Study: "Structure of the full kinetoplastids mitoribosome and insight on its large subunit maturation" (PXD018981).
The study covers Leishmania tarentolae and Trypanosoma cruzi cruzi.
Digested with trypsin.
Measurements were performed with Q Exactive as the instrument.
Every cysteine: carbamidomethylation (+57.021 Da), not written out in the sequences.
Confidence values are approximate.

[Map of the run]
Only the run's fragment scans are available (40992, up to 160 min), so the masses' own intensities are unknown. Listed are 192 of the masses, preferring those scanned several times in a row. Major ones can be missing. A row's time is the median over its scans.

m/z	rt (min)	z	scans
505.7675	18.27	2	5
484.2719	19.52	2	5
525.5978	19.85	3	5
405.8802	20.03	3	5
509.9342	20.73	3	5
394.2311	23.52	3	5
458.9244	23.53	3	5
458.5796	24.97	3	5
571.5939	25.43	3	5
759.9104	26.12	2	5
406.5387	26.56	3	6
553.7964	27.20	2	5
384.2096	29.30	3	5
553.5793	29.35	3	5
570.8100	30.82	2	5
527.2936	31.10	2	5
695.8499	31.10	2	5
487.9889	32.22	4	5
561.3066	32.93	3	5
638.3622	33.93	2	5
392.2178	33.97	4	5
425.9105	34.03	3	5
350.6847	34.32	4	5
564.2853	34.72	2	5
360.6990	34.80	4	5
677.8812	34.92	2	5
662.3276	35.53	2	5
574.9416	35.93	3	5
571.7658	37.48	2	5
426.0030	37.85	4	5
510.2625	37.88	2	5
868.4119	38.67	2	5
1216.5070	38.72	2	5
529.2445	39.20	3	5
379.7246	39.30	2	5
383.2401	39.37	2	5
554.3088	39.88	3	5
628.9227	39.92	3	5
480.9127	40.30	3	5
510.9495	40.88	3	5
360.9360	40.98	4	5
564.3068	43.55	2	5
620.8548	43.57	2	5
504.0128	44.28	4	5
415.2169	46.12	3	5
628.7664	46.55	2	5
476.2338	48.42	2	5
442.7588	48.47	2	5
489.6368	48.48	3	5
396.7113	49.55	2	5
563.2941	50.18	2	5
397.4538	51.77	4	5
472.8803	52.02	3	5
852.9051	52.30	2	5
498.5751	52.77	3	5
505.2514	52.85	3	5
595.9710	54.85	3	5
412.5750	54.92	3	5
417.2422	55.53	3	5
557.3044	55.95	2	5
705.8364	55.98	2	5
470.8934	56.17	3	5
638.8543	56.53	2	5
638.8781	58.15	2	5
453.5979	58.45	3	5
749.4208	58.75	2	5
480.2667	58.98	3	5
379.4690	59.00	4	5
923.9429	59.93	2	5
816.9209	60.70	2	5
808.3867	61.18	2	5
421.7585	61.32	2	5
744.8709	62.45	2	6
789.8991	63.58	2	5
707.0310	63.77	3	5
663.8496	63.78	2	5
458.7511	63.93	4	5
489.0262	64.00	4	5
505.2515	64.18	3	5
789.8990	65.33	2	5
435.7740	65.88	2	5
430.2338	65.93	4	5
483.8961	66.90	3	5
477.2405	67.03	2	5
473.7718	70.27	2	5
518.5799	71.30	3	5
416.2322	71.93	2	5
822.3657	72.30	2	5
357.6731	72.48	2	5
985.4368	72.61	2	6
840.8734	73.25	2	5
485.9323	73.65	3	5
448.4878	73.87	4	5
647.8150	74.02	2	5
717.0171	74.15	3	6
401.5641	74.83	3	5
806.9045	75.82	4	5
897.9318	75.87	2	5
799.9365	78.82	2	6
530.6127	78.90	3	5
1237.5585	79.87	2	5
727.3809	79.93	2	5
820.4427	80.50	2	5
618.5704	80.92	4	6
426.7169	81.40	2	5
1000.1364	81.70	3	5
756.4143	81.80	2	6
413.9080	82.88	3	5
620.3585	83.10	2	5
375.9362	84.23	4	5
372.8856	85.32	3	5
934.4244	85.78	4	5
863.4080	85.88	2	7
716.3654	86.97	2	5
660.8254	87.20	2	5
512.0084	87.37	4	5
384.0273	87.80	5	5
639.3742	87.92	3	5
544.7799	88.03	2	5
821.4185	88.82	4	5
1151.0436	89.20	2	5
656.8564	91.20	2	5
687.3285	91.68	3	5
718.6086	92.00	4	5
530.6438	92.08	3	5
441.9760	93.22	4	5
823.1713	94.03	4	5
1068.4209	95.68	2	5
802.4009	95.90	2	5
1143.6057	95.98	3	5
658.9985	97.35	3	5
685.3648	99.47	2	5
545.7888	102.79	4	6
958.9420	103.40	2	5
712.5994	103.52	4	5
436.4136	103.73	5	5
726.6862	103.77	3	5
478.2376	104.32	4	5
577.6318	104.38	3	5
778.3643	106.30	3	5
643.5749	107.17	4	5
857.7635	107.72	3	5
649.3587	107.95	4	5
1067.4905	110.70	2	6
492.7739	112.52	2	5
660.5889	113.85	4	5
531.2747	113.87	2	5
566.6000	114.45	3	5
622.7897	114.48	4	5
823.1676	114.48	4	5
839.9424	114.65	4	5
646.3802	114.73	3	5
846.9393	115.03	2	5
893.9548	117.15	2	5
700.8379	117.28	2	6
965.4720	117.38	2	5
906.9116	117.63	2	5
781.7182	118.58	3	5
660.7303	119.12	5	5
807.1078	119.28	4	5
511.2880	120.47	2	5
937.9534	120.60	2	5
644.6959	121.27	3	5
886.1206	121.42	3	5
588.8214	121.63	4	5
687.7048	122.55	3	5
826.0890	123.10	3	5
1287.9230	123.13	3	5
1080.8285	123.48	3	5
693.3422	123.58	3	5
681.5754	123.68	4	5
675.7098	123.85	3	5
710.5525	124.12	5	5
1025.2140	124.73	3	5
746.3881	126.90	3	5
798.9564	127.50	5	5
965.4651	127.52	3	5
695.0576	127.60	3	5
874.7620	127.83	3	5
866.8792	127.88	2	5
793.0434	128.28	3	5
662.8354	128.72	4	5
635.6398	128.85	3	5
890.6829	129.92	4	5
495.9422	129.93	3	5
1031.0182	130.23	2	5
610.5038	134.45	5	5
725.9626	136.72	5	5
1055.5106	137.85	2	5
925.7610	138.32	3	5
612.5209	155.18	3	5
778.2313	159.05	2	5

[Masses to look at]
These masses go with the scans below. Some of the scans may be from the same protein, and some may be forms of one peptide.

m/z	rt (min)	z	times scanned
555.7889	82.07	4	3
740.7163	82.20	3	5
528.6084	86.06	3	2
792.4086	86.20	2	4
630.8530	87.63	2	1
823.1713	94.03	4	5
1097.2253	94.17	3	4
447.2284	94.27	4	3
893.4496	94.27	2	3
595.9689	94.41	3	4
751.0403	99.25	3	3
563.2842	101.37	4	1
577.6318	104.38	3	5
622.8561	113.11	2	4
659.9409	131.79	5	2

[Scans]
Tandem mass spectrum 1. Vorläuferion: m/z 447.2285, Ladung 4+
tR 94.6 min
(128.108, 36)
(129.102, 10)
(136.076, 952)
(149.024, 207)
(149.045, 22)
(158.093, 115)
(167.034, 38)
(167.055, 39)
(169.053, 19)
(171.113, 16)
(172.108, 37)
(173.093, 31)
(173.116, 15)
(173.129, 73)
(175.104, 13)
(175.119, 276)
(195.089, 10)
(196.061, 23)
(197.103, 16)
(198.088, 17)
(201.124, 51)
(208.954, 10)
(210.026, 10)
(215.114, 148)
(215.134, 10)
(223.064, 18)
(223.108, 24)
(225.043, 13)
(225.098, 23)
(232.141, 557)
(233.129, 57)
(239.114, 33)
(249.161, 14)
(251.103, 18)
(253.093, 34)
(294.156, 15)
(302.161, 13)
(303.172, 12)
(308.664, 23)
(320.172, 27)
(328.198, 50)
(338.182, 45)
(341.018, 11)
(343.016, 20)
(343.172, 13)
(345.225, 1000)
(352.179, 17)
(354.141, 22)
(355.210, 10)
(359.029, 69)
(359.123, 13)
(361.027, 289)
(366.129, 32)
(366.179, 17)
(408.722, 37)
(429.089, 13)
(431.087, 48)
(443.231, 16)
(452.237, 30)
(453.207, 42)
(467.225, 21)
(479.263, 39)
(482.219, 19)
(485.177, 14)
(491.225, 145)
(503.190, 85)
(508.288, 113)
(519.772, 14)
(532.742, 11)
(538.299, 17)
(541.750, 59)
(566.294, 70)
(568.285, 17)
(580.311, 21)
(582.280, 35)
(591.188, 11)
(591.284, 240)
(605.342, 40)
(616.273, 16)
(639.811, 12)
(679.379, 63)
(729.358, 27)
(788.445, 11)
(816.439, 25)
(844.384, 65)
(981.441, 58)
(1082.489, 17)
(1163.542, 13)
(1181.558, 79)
Candidate: VTHDLIHSYDPYIGR - very high
Protein: Uncharacterized protein (LtaPh_1507700, A0A640KDV4)
Marked peaks: 345.225 [y3], 136.076 [imm Y], 232.141 [y2], 175.119 [y1], 591.284 [b10²⁺], 215.114 [y2-NH3], 158.093 [y1-NH3], 508.288 [y4], 503.190 [int(HSYD)], 1181.558 [b10], 173.129 [a2], 566.294 [b5], 679.379 [b6], 201.124 [b2], 328.198 [y3-NH3], 338.182 [b3], 453.207 [b4], 605.342 [y5], 479.263 [int(HDLI)], 408.722 [b7²⁺], 582.280 [b10-H2O²⁺], 253.093 [int(HD)], 239.114 [int(TH)], 366.129 [int(SYD)], 452.237 [b8²⁺], 320.172 [b3-H2O], 816.439 [b7], 223.108 [int(SY-CO)], 225.098 [int(HS)], 354.141 [int(THD)], 467.225 [int(THDL)], 251.103 [int(SY)], 366.179 [int(HDL)], 538.299 [a5], 171.113 [int(IG)], 443.231 [b8-H2O²⁺], 197.103 [int(HS-CO)], 173.116 [y3²⁺], 1163.542 [b10-H2O], 303.172 [y5²⁺], 639.811 [b11²⁺], 788.445 [a7]

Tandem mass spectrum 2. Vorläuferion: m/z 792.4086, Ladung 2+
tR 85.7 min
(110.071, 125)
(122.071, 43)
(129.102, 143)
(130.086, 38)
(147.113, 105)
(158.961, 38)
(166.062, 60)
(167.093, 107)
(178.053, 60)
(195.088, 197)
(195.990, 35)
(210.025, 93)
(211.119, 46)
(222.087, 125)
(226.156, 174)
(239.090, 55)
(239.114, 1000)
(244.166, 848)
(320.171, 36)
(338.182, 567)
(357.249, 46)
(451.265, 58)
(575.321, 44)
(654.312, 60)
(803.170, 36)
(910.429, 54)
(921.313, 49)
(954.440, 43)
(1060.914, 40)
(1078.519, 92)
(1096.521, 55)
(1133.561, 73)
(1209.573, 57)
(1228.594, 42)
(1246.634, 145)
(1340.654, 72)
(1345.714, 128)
Candidate: THVLEDNTVSMIPK - very high
Protein: Uncharacterized protein (LtaPh_1507700, A0A640KDV4)
Marked peaks: 239.114 [b2], 244.166 [y2], 338.182 [b3], 226.156 [y2-H2O], 1246.634 [y11], 129.102 [y1-H2O], 1345.714 [y12], 110.071 [imm H], 147.113 [y1], 1078.519 [b10-H2O], 1133.561 [y10], 1340.654 [b12], 451.265 [b4], 1209.573 [b11-H2O], 1096.521 [b10], 910.429 [b8], 357.249 [y3], 211.119 [a2], 575.321 [y5], 130.086 [y1-NH3], 320.171 [b3-H2O]

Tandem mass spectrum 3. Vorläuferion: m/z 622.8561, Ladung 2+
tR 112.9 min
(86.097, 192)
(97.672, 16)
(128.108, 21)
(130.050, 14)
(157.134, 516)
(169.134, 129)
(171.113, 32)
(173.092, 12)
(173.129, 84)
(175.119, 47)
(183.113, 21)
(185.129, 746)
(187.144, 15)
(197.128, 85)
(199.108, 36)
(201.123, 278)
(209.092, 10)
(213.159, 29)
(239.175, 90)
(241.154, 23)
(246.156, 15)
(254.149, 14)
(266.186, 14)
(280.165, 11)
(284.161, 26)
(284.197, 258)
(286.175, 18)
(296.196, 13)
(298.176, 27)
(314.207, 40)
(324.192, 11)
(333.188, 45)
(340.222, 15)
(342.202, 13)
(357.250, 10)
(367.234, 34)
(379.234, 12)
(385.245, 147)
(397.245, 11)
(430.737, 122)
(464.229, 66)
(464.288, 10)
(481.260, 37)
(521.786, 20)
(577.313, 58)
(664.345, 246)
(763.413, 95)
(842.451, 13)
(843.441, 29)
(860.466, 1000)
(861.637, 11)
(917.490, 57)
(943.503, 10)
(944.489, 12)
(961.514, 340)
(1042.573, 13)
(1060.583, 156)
Candidate: ALVTPVSLMSAR - very high
Protein: Uncharacterized protein (LtaPh_1507700, A0A640KDV4)
Marked peaks: 860.466 [y8], 185.129 [b2], 157.134 [a2], 961.514 [y9], 201.123 [int(VT)], 284.197 [b3], 664.345 [y6], 86.097 [imm L/I], 1060.583 [y10], 385.245 [b4], 169.134 [int(PV-CO)], 430.737 [y8²⁺], 763.413 [y7], 197.128 [int(PV)], 173.129 [int(VT-CO)], 464.229 [y4], 577.313 [y5], 175.119 [y1], 333.188 [y3], 314.207 [int(LVT)], 481.260 [y9²⁺], 199.108 [int(TP)], 367.234 [b4-H2O], 171.113 [int(TP-CO)], 213.159 [int(LV)], 843.441 [y8-NH3], 298.176 [int(VTP)], 284.161 [int(PVS)], 183.113 [int(VT-H2O)], 521.786 [y10-H2O²⁺], 246.156 [y2], 266.186 [b3-H2O], 1042.573 [y10-H2O], 842.451 [y8-H2O], 296.196 [int(LVT-H2O)], 944.489 [y9-NH3], 280.165 [int(VTP-H2O)], 397.245 [int(VTPV)], 357.250 [a4], 943.503 [y9-H2O], 464.288 [b5-H2O]

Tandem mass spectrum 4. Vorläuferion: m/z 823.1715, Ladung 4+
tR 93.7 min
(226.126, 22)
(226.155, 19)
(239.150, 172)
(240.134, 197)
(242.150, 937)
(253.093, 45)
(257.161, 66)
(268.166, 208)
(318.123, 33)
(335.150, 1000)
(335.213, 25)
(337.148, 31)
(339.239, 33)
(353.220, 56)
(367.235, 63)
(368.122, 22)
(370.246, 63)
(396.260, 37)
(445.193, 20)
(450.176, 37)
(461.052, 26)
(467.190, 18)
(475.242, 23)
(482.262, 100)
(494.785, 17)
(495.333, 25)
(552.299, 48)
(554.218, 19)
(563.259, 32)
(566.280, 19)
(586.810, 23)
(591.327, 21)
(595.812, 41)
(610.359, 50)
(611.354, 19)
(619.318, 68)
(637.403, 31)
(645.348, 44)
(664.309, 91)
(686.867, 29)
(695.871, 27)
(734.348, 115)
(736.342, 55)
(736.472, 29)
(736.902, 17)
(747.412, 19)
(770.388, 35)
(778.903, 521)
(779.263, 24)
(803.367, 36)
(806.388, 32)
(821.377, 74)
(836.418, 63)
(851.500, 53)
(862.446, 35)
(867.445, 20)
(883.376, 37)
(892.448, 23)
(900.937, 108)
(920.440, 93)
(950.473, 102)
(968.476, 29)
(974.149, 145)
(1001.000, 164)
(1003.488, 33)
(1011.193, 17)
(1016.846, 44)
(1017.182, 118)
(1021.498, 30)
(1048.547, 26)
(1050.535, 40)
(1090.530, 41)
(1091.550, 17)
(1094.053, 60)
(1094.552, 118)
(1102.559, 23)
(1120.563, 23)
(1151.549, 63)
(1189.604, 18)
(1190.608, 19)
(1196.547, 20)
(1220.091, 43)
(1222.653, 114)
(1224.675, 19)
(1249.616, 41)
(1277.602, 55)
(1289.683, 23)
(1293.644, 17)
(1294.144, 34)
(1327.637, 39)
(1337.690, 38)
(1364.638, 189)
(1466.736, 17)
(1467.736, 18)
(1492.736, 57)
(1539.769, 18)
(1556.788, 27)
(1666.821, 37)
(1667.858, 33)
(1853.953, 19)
Candidate: LQKPAVVDHDSVTVEDPNRVGLNAATLDCR - very high
Protein: Uncharacterized protein (LtaPh_1507700, A0A640KDV4)
Marked peaks: 335.150 [y2], 242.150 [b2], 778.903 [y14²⁺], 268.166 [int(PAV)], 1001.000 [y18²⁺], 974.149 [y27³⁺], 1094.552 [y20²⁺ iso1], 1017.182 [y28³⁺ iso1], 900.937 [y16²⁺], 950.473 [y17²⁺], 482.262 [int(PAVVD)], 664.309 [y5], 619.318 [int(PAVVDH)], 257.161 [int(QK)], 836.418 [y15²⁺], 370.246 [b3], 367.235 [int(PAVV)], 1151.549 [y21²⁺], 1094.053 [y20²⁺], 353.220 [b3-NH3], 1277.602 [y23²⁺], 851.500 [b8], 552.299 [b10²⁺], 253.093 [int(DH)], 645.348 [b12²⁺], 1016.846 [y28³⁺], 1220.091 [y22²⁺], 1090.530 [y10], 595.812 [b11²⁺], 1050.535 [y19²⁺], 450.176 [y3], 396.260 [int(KPAV)], 770.388 [y14-NH3²⁺], 318.123 [y2-NH3], 563.259 [y4], 806.388 [y7], 637.403 [b6], 736.472 [b7], 686.867 [b13-H2O²⁺], 695.871 [b13²⁺], 1556.788 [y14], 1289.683 [b12], 1120.563 [b21-NH3²⁺], 586.810 [b11-H2O²⁺], 368.122 [int(DHD)], 445.193 [int(TVED)], 867.445 [b16²⁺], 226.155 [int(KP)], 1190.608 [b11], 1189.604 [y11], 1539.769 [y14-NH3], 467.190 [int(VDHD)], 494.785 [b9²⁺], 736.902 [b14-NH3²⁺]

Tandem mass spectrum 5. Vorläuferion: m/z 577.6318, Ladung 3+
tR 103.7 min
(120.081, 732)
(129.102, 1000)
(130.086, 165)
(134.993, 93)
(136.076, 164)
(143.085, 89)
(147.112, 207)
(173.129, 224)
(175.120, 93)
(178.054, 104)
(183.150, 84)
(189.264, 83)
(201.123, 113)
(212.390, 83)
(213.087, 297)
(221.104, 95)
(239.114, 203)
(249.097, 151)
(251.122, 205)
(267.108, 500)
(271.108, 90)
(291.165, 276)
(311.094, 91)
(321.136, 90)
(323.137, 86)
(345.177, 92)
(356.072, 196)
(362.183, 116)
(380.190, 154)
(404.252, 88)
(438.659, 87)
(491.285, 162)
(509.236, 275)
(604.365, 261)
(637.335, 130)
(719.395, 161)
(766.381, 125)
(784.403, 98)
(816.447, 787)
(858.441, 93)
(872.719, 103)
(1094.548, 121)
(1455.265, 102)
Candidate: HELEKFMPDISLGSK - very high
Protein: Uncharacterized protein (LtaPh_1507700, A0A640KDV4)
Marked peaks: 129.102 [y1-H2O], 816.447 [y8], 120.081 [imm F], 267.108 [b2], 213.087 [int(PD)], 291.165 [y3], 509.236 [b4], 604.365 [y6], 173.129 [int(IS-CO)], 147.112 [y1], 239.114 [a2], 130.086 [y1-NH3], 491.285 [y5], 719.395 [y7], 380.190 [b3], 249.097 [b2-H2O], 637.335 [b5], 766.381 [b6-H2O], 1094.548 [y10], 362.183 [b3-H2O], 201.123 [int(IS)], 784.403 [b6], 345.177 [int(SLGS)], 404.252 [y4]

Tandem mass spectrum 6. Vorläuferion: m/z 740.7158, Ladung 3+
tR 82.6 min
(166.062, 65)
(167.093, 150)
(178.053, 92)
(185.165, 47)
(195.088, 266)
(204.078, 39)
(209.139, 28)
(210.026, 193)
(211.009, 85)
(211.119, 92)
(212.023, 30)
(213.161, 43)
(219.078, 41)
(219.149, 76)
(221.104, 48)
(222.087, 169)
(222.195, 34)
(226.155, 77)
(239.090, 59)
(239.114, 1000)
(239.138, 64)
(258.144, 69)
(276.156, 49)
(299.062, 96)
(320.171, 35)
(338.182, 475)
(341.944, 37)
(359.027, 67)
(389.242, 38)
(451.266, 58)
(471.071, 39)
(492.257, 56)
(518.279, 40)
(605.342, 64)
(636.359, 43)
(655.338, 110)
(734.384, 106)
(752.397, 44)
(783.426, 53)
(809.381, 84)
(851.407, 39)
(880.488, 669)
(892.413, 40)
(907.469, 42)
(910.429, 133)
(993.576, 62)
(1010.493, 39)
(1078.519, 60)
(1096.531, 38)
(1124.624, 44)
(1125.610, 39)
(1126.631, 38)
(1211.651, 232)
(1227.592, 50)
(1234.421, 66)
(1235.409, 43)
Against scan 2, the neutral mass is about 636.32 Da heavier. The peaks in common include that scan's b2, b3, b4, b8 and b10. Shifted by that mass: scan 2's y1 to 783.426 (y6 here), y2 to 880.488 (y7 here), y3 to 993.576 (y8 here), y5 to 1211.651 (y10 here).
Candidate: THVLEDNTVSMIPKHELEK - very high
Protein: Uncharacterized protein (LtaPh_1507700, A0A640KDV4)
Marked peaks: 239.114 [b2], 880.488 [y7], 338.182 [b3], 1211.651 [y10], 910.429 [b8], 655.338 [y5], 734.384 [int(PKHELE)], 211.119 [a2], 809.381 [b7], 226.155 [int(PK)], 258.144 [y2-H2O], 605.342 [int(PKHEL)], 993.576 [y8], 1078.519 [b10-H2O], 451.266 [b4], 492.257 [int(PKHE)], 783.426 [y6], 276.156 [y2], 221.104 [b2-H2O], 185.165 [int(VL-CO)], 1124.624 [y9], 213.161 [int(VL)], 219.078 [int(SM)], 518.279 [y4], 892.413 [b8-H2O], 389.242 [y3], 1096.531 [b10], 320.171 [b3-H2O]

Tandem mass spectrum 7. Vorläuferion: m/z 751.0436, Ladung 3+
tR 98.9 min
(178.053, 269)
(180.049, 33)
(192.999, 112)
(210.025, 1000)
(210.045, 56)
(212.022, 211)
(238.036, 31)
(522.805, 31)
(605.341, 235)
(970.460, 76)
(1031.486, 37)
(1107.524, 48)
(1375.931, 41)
Candidate: NGHRVTHDLIHSYDPYIGR picked at isotope +1 - low
Protein: Uncharacterized protein (LtaPh_1507700, A0A640KDV4), if the peptide is right
Marked peaks: 605.341 [y5], 970.460 [y8], 1107.524 [y9]

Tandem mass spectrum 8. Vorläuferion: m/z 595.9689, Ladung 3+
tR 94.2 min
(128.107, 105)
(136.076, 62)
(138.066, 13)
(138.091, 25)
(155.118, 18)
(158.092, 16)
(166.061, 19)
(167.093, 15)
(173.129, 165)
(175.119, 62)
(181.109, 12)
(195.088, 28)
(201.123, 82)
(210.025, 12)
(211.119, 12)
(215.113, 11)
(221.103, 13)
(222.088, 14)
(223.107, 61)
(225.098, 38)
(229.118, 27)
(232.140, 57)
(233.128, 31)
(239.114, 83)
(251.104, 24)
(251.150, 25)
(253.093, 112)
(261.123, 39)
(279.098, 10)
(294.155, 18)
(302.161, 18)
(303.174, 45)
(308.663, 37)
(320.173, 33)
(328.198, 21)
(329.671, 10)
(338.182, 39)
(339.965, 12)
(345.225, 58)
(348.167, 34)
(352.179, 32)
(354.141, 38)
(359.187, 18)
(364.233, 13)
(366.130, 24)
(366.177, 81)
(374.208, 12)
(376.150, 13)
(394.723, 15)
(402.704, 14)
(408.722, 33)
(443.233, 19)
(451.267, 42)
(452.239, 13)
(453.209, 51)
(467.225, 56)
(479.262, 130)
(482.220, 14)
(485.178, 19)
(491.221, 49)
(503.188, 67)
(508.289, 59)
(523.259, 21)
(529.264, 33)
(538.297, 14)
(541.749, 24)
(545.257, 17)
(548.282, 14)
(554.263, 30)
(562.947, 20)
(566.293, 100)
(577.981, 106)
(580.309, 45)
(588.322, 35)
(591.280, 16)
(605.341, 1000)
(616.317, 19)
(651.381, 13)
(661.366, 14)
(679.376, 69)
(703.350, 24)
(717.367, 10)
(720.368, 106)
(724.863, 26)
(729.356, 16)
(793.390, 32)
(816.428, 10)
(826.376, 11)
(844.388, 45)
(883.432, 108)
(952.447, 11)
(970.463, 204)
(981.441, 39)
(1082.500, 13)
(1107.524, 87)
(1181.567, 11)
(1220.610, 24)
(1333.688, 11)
Same neutral mass as scan 1, in a different charge state and at about the same time. Recurring here: that scan's b10, b10²⁺, y1, y2, y3, y4, y5 and y5²⁺.
Candidate: VTHDLIHSYDPYIGR - very high
Protein: Uncharacterized protein (LtaPh_1507700, A0A640KDV4)
Marked peaks: 605.341 [y5], 970.463 [y8], 173.129 [a2], 479.262 [int(HDLI)], 253.093 [int(HD)], 883.432 [y7], 720.368 [y6], 566.293 [b5], 1107.524 [y9], 239.114 [int(TH)], 201.123 [b2], 366.177 [int(HDL)], 679.376 [b6], 503.188 [int(HSYD)], 175.119 [y1], 136.076 [imm Y], 223.107 [int(SY-CO)], 508.289 [y4], 345.225 [y3], 232.140 [y2], 467.225 [int(THDL)], 453.209 [b4], 303.174 [y5²⁺], 451.267 [int(LIHS)], 261.123 [int(PY)], 338.182 [b3], 354.141 [int(THD)], 225.098 [int(HS)], 408.722 [b7²⁺], 320.173 [b3-H2O], 529.264 [y13³⁺], 793.390 [y13²⁺], 233.128 [int(PY-CO)], 554.263 [y9²⁺], 229.118 [int(DL)], 724.863 [y12²⁺], 251.150 [int(IH)], 251.104 [int(SY)], 366.130 [int(SYD)], 1220.610 [y10], 328.198 [y3-NH3], 562.947 [y14³⁺], 443.233 [b8-H2O²⁺], 545.257 [y9-H2O²⁺], 158.092 [y1-NH3], 591.280 [b10²⁺], 538.297 [a5], 661.366 [b6-H2O], 548.282 [b5-H2O], 376.150 [int(YDP)], 221.103 [int(TH-H2O)], 452.239 [b8²⁺], 364.233 [int(LIH)], 651.381 [a6], 374.208 [int(PYI)], 211.119 [int(TH-CO)], 1333.688 [y11], 215.113 [y2-NH3], 952.447 [y8-H2O], 1181.567 [b10], 279.098 [int(YD)]

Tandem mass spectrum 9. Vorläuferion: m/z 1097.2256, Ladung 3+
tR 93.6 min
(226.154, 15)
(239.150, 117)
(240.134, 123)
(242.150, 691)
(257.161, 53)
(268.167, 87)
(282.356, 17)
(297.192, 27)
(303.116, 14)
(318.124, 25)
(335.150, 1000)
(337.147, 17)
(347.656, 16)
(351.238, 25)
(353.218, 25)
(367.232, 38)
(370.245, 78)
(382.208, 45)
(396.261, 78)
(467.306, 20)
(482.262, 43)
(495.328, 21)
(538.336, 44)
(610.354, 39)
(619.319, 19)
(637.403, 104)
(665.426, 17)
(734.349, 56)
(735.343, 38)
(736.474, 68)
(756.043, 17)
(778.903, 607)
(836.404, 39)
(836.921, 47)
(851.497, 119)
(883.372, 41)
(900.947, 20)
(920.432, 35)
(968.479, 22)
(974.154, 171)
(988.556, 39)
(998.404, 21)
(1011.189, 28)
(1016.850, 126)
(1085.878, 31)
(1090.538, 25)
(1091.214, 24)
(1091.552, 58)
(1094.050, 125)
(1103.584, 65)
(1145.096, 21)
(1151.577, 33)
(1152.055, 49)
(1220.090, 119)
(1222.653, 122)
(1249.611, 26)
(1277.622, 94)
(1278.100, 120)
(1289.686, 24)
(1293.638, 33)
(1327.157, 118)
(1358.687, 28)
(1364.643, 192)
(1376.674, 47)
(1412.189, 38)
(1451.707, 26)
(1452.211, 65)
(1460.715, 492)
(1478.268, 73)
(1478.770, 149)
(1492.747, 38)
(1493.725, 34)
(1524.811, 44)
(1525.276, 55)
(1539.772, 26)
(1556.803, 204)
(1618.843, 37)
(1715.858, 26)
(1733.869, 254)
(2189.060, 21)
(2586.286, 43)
Same neutral mass as scan 4, in a different charge state and at about the same time. Shared peaks include that scan's y14²⁺, y15²⁺, y16²⁺, y20²⁺, y22²⁺, y23²⁺, y27³⁺ and y28³⁺.
Candidate: LQKPAVVDHDSVTVEDPNRVGLNAATLDCR - very high
Protein: Uncharacterized protein (LtaPh_1507700, A0A640KDV4)
Marked peaks: 335.150 [y2], 242.150 [b2], 778.903 [y14²⁺], 1460.715 [y27²⁺], 1733.869 [b16], 1556.803 [y14], 974.154 [y27³⁺], 1478.770 [b28²⁺ iso1], 1016.850 [y28³⁺], 1094.050 [y20²⁺], 851.497 [b8], 1220.090 [y22²⁺], 1327.157 [y24²⁺], 637.403 [b6], 1277.622 [y23²⁺], 268.167 [int(PAV)], 370.245 [b3], 396.261 [int(KPAV)], 1478.268 [b28²⁺], 736.474 [b7], 1452.211 [y27-NH3²⁺], 1103.584 [b10], 1091.552 [precursor-NH3³⁺], 257.161 [int(QK)], 1376.674 [y25²⁺], 538.336 [b5], 482.262 [int(PAVVD)], 836.404 [y15²⁺], 988.556 [b9], 735.343 [y6], 367.232 [int(PAVV)], 1412.189 [y26²⁺], 1618.843 [b15], 920.432 [y8], 1151.577 [y21²⁺], 297.192 [int(KPA)], 1539.772 [y14-NH3], 1715.858 [b16-H2O], 1451.707 [y27-H2O²⁺], 353.218 [b3-NH3], 1090.538 [y10], 318.124 [y2-NH3], 1289.686 [b12], 1091.214 [precursor-H2O³⁺], 467.306 [b4], 900.947 [y16²⁺], 619.319 [int(PAVVDH)], 226.154 [int(KP)]

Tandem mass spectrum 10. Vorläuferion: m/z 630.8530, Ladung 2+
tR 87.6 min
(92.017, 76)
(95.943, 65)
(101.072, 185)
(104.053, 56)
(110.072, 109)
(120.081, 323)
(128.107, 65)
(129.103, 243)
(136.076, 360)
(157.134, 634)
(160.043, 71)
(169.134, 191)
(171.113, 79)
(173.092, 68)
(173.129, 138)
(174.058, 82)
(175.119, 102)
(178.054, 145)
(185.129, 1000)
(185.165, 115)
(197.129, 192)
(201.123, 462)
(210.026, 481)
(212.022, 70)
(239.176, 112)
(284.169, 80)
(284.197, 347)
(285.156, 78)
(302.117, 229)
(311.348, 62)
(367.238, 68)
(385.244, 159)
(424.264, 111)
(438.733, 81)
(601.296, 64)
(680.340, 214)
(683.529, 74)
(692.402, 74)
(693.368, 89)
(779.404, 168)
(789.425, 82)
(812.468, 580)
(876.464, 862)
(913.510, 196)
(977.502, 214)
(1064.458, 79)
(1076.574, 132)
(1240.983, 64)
Against scan 3, the neutral mass is about 15.99 Da heavier. Shared peaks include that scan's b2, b3, b4 and y1. Moved by the same mass, divided by the ion's charge: scan 3's y6 to 680.340, y7 to 779.404, y8 to 876.464, y8²⁺ to 438.733, y9 to 977.502.
Candidate: ALVTPVSLM(+15.99)SAR - very high
Protein: Uncharacterized protein (LtaPh_1507700, A0A640KDV4)
Marked peaks: 185.129 [b2], 876.464 [y8], 157.134 [a2], 812.468 [y8-CH4SO], 201.123 [int(VT)], 284.197 [b3], 680.340 [y6], 977.502 [y9], 913.510 [y9-CH4SO], 197.129 [int(PV)], 169.134 [int(PV-CO)], 779.404 [y7], 385.244 [b4], 173.129 [int(VT-CO)], 1076.574 [y10], 175.119 [y1], 438.733 [y8²⁺], 367.238 [b4-H2O], 104.053 [imm M]

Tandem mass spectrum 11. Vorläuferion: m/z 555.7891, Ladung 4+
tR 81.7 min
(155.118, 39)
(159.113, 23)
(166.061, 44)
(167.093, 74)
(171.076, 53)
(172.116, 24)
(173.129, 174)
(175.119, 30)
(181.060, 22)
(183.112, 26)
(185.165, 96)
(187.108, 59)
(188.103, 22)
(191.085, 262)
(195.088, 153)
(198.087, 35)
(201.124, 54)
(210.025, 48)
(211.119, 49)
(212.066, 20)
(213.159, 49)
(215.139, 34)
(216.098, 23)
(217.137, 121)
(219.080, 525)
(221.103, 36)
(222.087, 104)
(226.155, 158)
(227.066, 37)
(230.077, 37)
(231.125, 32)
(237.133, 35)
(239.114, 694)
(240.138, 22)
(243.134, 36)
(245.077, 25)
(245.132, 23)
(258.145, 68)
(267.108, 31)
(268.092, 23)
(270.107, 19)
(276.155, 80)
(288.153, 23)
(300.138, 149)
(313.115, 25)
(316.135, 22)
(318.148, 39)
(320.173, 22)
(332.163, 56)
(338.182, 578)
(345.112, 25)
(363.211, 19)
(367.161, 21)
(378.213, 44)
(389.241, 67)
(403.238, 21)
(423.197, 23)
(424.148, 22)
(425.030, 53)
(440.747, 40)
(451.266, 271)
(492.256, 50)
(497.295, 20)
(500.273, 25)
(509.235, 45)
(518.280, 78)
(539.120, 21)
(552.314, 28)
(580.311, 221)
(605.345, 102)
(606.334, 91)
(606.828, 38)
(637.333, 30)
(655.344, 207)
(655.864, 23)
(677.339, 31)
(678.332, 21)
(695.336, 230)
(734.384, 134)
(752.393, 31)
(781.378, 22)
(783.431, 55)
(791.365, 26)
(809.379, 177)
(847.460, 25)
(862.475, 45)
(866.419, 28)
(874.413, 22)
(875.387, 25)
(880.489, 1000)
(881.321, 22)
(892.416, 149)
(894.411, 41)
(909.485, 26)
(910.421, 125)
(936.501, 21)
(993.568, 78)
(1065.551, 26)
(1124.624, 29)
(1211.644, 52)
The same neutral mass as scan 6, at another charge. Recurring here: that scan's y3, y4, y5, y6, y7, y8, y9 and y10.
Candidate: THVLEDNTVSMIPKHELEK - very high
Protein: Uncharacterized protein (LtaPh_1507700, A0A640KDV4)
Marked peaks: 880.489 [y7], 239.114 [b2], 338.182 [b3], 219.080 [int(SM)], 451.266 [b4], 191.085 [int(SM-CO)], 695.336 [b6], 580.311 [b5], 655.344 [y5], 809.379 [b7], 173.129 [int(TV-CO)], 226.155 [int(PK)], 892.416 [b8-H2O], 300.138 [int(VSM-H2O)], 734.384 [int(PKHELE)], 910.421 [b8], 217.137 [int(MI-CO)], 605.345 [int(PKHEL)], 185.165 [int(VL-CO)], 606.334 [y10²⁺], 276.155 [y2], 993.568 [y8], 518.280 [y4], 258.145 [y2-H2O], 389.241 [y3], 187.108 [int(VS)], 332.163 [int(SMI)], 783.431 [y6], 201.124 [int(TV)], 1211.644 [y10], 492.256 [int(PKHE)], 213.159 [int(VL)], 211.119 [a2], 862.475 [y7-H2O], 509.235 [int(HELE)], 440.747 [y7²⁺], 318.148 [int(VSM)], 227.066 [int(ED-H2O)], 230.077 [int(DN)], 243.134 [int(LE)], 221.103 [b2-H2O], 198.087 [int(NT-H2O)], 237.133 [int(HV)], 215.139 [int(LE-CO)], 267.108 [int(HE)], 677.339 [b6-H2O], 637.333 [y5-H2O], 1124.624 [y9], 552.314 [a5], 183.112 [int(TV-H2O)], 791.365 [b7-H2O], 245.077 [int(ED)], 500.273 [y4-H2O], 216.098 [int(NT)], 655.864 [y11²⁺], 288.153 [int(TVS)], 245.132 [int(MI)], 159.113 [int(VS-CO)], 320.173 [b3-H2O], 188.103 [int(NT-CO)], 781.378 [a7], 497.295 [y8²⁺]

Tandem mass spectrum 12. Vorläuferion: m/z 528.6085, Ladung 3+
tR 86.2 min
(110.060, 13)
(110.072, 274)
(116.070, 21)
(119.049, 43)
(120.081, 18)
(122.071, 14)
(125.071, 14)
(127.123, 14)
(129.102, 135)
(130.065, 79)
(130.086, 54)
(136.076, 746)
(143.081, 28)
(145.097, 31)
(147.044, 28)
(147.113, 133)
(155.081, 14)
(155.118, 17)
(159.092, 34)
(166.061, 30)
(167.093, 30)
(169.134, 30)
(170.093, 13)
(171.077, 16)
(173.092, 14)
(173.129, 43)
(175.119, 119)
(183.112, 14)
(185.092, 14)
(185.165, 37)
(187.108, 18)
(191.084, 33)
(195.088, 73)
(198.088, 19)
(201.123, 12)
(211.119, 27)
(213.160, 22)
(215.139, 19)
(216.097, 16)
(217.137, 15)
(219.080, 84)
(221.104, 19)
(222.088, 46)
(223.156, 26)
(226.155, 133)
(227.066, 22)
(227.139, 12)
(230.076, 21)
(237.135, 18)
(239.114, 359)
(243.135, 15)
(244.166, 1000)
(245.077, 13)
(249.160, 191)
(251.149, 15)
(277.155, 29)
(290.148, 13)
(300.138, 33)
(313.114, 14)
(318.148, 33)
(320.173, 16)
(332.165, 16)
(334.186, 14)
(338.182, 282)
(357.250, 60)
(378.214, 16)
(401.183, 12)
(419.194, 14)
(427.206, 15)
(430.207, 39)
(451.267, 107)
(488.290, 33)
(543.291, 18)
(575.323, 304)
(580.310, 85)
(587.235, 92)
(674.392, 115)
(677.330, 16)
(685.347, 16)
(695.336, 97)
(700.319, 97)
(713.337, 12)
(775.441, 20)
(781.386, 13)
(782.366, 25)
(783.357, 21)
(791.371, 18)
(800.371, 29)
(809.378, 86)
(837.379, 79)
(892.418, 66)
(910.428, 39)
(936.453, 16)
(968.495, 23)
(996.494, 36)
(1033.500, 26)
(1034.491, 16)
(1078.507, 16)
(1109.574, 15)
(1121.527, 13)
Same neutral mass as scan 2, at another charge. Shared peaks include scan 2's b2, b3, b4, b8, y1, y2, y3 and y5.
Candidate: THVLEDNTVSMIPK - very high
Protein: Uncharacterized protein (LtaPh_1507700, A0A640KDV4)
Marked peaks: 244.166 [y2], 239.114 [b2], 575.323 [y5], 338.182 [b3], 110.072 [imm H], 129.102 [y1-H2O], 226.155 [y2-H2O], 147.113 [y1], 674.392 [y6], 451.267 [b4], 695.336 [b6], 809.378 [b7], 580.310 [b5], 219.080 [int(SM)], 892.418 [b8-H2O], 357.250 [y3], 130.086 [y1-NH3], 173.129 [int(TV-CO)], 910.428 [b8], 185.165 [int(VL-CO)], 191.084 [int(SM-CO)], 300.138 [int(VSM-H2O)], 318.148 [int(VSM)], 488.290 [y4], 211.119 [a2], 213.160 [int(VL)], 227.066 [int(ED-H2O)], 230.076 [int(DN)], 775.441 [y7], 221.104 [b2-H2O], 215.139 [int(LE-CO)], 198.088 [int(NT-H2O)], 237.135 [int(HV)], 791.371 [b7-H2O], 187.108 [int(VS)], 320.173 [b3-H2O], 216.097 [int(NT)], 677.330 [b6-H2O], 332.165 [int(SMI)], 243.135 [int(LE)], 183.112 [int(TV-H2O)], 419.194 [int(TVSM)], 245.077 [int(ED)], 781.386 [a7], 201.123 [int(TV)], 227.139 [y2-NH3]
Probable second peptide in the scan: YLASRDPWSPVHICHDR (4+, m/z 528.01): 175.119 [y1], 277.155 [b2], 290.148 [y2], 427.206 [y3], 587.235 [y4], 700.319 [y5], 837.379 [y6], 936.453 [y7], 1033.500 [y8]

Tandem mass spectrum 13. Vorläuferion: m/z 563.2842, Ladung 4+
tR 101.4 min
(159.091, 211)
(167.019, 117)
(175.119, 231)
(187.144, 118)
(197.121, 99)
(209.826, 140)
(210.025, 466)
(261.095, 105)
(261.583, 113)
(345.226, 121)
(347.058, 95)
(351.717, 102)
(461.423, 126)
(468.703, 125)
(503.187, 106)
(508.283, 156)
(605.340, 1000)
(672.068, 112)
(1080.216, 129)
Relative to scan 1, this peptide measures about 464.22 Da heavier. Shared peaks include that scan's y1, y3, y4 and y5.
Candidate: NGHRVTHDLIHSYDPYIGR - low
Protein: Uncharacterized protein (LtaPh_1507700, A0A640KDV4), if the peptide is right
Marked peaks: 605.340 [y5], 175.119 [y1], 508.283 [y4], 345.226 [y3], 503.187 [int(HSYD)]

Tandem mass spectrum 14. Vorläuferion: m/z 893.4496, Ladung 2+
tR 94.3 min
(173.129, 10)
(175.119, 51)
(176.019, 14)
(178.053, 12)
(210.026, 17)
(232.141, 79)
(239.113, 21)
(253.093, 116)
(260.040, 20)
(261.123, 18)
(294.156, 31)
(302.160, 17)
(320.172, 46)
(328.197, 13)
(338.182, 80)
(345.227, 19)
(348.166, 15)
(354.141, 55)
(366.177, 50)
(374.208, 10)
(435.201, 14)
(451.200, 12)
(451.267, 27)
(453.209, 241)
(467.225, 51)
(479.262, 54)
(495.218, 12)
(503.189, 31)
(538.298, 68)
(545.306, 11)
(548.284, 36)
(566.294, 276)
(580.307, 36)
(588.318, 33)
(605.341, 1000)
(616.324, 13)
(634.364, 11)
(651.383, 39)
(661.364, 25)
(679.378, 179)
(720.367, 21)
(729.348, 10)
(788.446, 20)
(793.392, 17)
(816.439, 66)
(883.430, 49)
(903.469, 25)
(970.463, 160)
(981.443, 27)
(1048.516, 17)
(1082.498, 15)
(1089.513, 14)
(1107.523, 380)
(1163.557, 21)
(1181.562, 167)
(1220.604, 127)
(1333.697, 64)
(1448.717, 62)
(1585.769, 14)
The same neutral mass as scan 8, in a different charge state and at about the same time. Recurring here: scan 8's y5, y6, y7, y8, y9, y10, y11 and y13²⁺.
Candidate: VTHDLIHSYDPYIGR - very high
Protein: Uncharacterized protein (LtaPh_1507700, A0A640KDV4)
Marked peaks: 605.341 [y5], 1107.523 [y9], 566.294 [b5], 453.209 [b4], 679.378 [b6], 1181.562 [b10], 970.463 [y8], 1220.604 [y10], 253.093 [int(HD)], 338.182 [b3], 232.141 [y2], 538.298 [a5], 816.439 [b7], 1333.697 [y11], 1448.717 [y12], 354.141 [int(THD)], 479.262 [int(HDLI)], 175.119 [y1], 467.225 [int(THDL)], 366.177 [int(HDL)], 883.430 [y7], 320.172 [b3-H2O], 651.383 [a6], 548.284 [b5-H2O], 588.318 [y5-NH3], 503.189 [int(HSYD)], 451.267 [int(LIHS)], 661.364 [b6-H2O], 903.469 [b8], 720.367 [y6], 239.113 [int(TH)], 1163.557 [b10-H2O], 788.446 [a7], 345.227 [y3], 261.123 [int(PY)], 1048.516 [b9-H2O], 793.392 [y13²⁺], 1089.513 [y9-H2O], 435.201 [b4-H2O], 1585.769 [y13], 328.197 [y3-NH3], 374.208 [int(PYI)], 173.129 [a2]

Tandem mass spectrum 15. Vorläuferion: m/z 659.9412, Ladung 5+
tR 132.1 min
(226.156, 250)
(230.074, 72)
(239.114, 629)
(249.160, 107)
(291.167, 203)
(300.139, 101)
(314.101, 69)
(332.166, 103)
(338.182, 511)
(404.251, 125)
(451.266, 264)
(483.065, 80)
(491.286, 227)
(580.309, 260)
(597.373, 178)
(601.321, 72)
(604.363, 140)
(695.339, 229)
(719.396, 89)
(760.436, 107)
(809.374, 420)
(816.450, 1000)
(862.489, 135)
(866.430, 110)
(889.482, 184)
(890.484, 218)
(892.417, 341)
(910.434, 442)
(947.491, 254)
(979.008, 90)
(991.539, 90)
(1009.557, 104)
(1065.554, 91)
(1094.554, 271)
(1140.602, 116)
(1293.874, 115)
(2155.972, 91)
Compared with scan 11, this peptide measures about 1075.54 Da heavier. Recurring here: scan 11's b2, b3, b4, b5, b6, b7 and b8.
Candidate: THVLEDNTVSMIPKHELEKFMPDISLGSK - very high
Protein: Uncharacterized protein (LtaPh_1507700, A0A640KDV4)
Marked peaks: 816.450 [y8], 239.114 [b2], 338.182 [b3], 910.434 [b8], 809.374 [b7], 892.417 [b8-H2O], 1094.554 [y10], 451.266 [b4], 580.309 [b5], 947.491 [y9], 226.156 [int(PK)], 695.339 [b6], 491.286 [y5], 291.167 [y3], 604.363 [y6], 404.251 [y4], 332.166 [int(SMI)], 1065.554 [y28³⁺], 719.396 [y7]

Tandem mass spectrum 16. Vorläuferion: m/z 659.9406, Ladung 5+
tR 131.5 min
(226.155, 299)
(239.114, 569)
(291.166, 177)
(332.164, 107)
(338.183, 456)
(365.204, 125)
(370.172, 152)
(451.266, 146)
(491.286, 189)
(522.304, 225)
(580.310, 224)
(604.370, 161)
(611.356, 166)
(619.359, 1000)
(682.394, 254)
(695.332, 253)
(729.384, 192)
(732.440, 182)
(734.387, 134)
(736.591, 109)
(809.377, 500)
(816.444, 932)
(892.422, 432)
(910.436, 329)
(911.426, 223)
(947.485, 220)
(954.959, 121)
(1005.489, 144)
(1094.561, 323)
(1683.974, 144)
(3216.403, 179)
The same precursor as scan 15. Recurring here: that scan's b7, b8, y3, y5, y6, y8, y9 and y10.
Candidate: THVLEDNTVSMIPKHELEKFMPDISLGSK - high
Protein: Uncharacterized protein (LtaPh_1507700, A0A640KDV4)
Marked peaks: 816.444 [y8], 239.114 [b2], 809.377 [b7], 338.183 [b3], 892.422 [b8-H2O], 910.436 [b8], 1094.561 [y10], 226.155 [int(PK)], 695.332 [b6], 580.310 [b5], 947.485 [y9], 491.286 [y5], 291.166 [y3], 604.370 [y6], 451.266 [b4], 734.387 [int(PKHELE)], 332.164 [int(SMI)]

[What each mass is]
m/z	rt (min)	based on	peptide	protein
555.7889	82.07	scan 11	THVLEDNTVSMIPKHELEK	Uncharacterized protein (A0A640KDV4)
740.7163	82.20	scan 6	THVLEDNTVSMIPKHELEK	Uncharacterized protein (A0A640KDV4)
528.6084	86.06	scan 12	THVLEDNTVSMIPK	Uncharacterized protein (A0A640KDV4)
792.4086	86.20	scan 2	THVLEDNTVSMIPK	Uncharacterized protein (A0A640KDV4)
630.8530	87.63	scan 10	ALVTPVSLM(+15.99)SAR	Uncharacterized protein (A0A640KDV4)
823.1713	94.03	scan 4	LQKPAVVDHDSVTVEDPNRVGLNAATLDCR	Uncharacterized protein (A0A640KDV4)
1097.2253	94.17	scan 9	LQKPAVVDHDSVTVEDPNRVGLNAATLDCR	Uncharacterized protein (A0A640KDV4)
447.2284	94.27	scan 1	VTHDLIHSYDPYIGR	Uncharacterized protein (A0A640KDV4)
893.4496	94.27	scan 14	VTHDLIHSYDPYIGR	Uncharacterized protein (A0A640KDV4)
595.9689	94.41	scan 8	VTHDLIHSYDPYIGR	Uncharacterized protein (A0A640KDV4)
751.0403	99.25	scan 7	NGHRVTHDLIHSYDPYIGR picked at isotope +1 (uncertain)	Uncharacterized protein (A0A640KDV4), if the peptide is right
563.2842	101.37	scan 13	NGHRVTHDLIHSYDPYIGR (uncertain)	Uncharacterized protein (A0A640KDV4), if the peptide is right
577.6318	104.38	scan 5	HELEKFMPDISLGSK	Uncharacterized protein (A0A640KDV4)
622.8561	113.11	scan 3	ALVTPVSLMSAR	Uncharacterized protein (A0A640KDV4)
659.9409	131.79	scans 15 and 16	THVLEDNTVSMIPKHELEKFMPDISLGSK	Uncharacterized protein (A0A640KDV4)

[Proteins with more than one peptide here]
- Scans 1, 2, 3, 4, 5, 6, 8, 9, 10, 11, 12, 14, 15 and 16: 7 peptides of Uncharacterized protein (LtaPh_1507700, A0A640KDV4). These scans cover residues 72-112 and 117-161 of its 655 residues. Scans 7 and 13 may belong here too.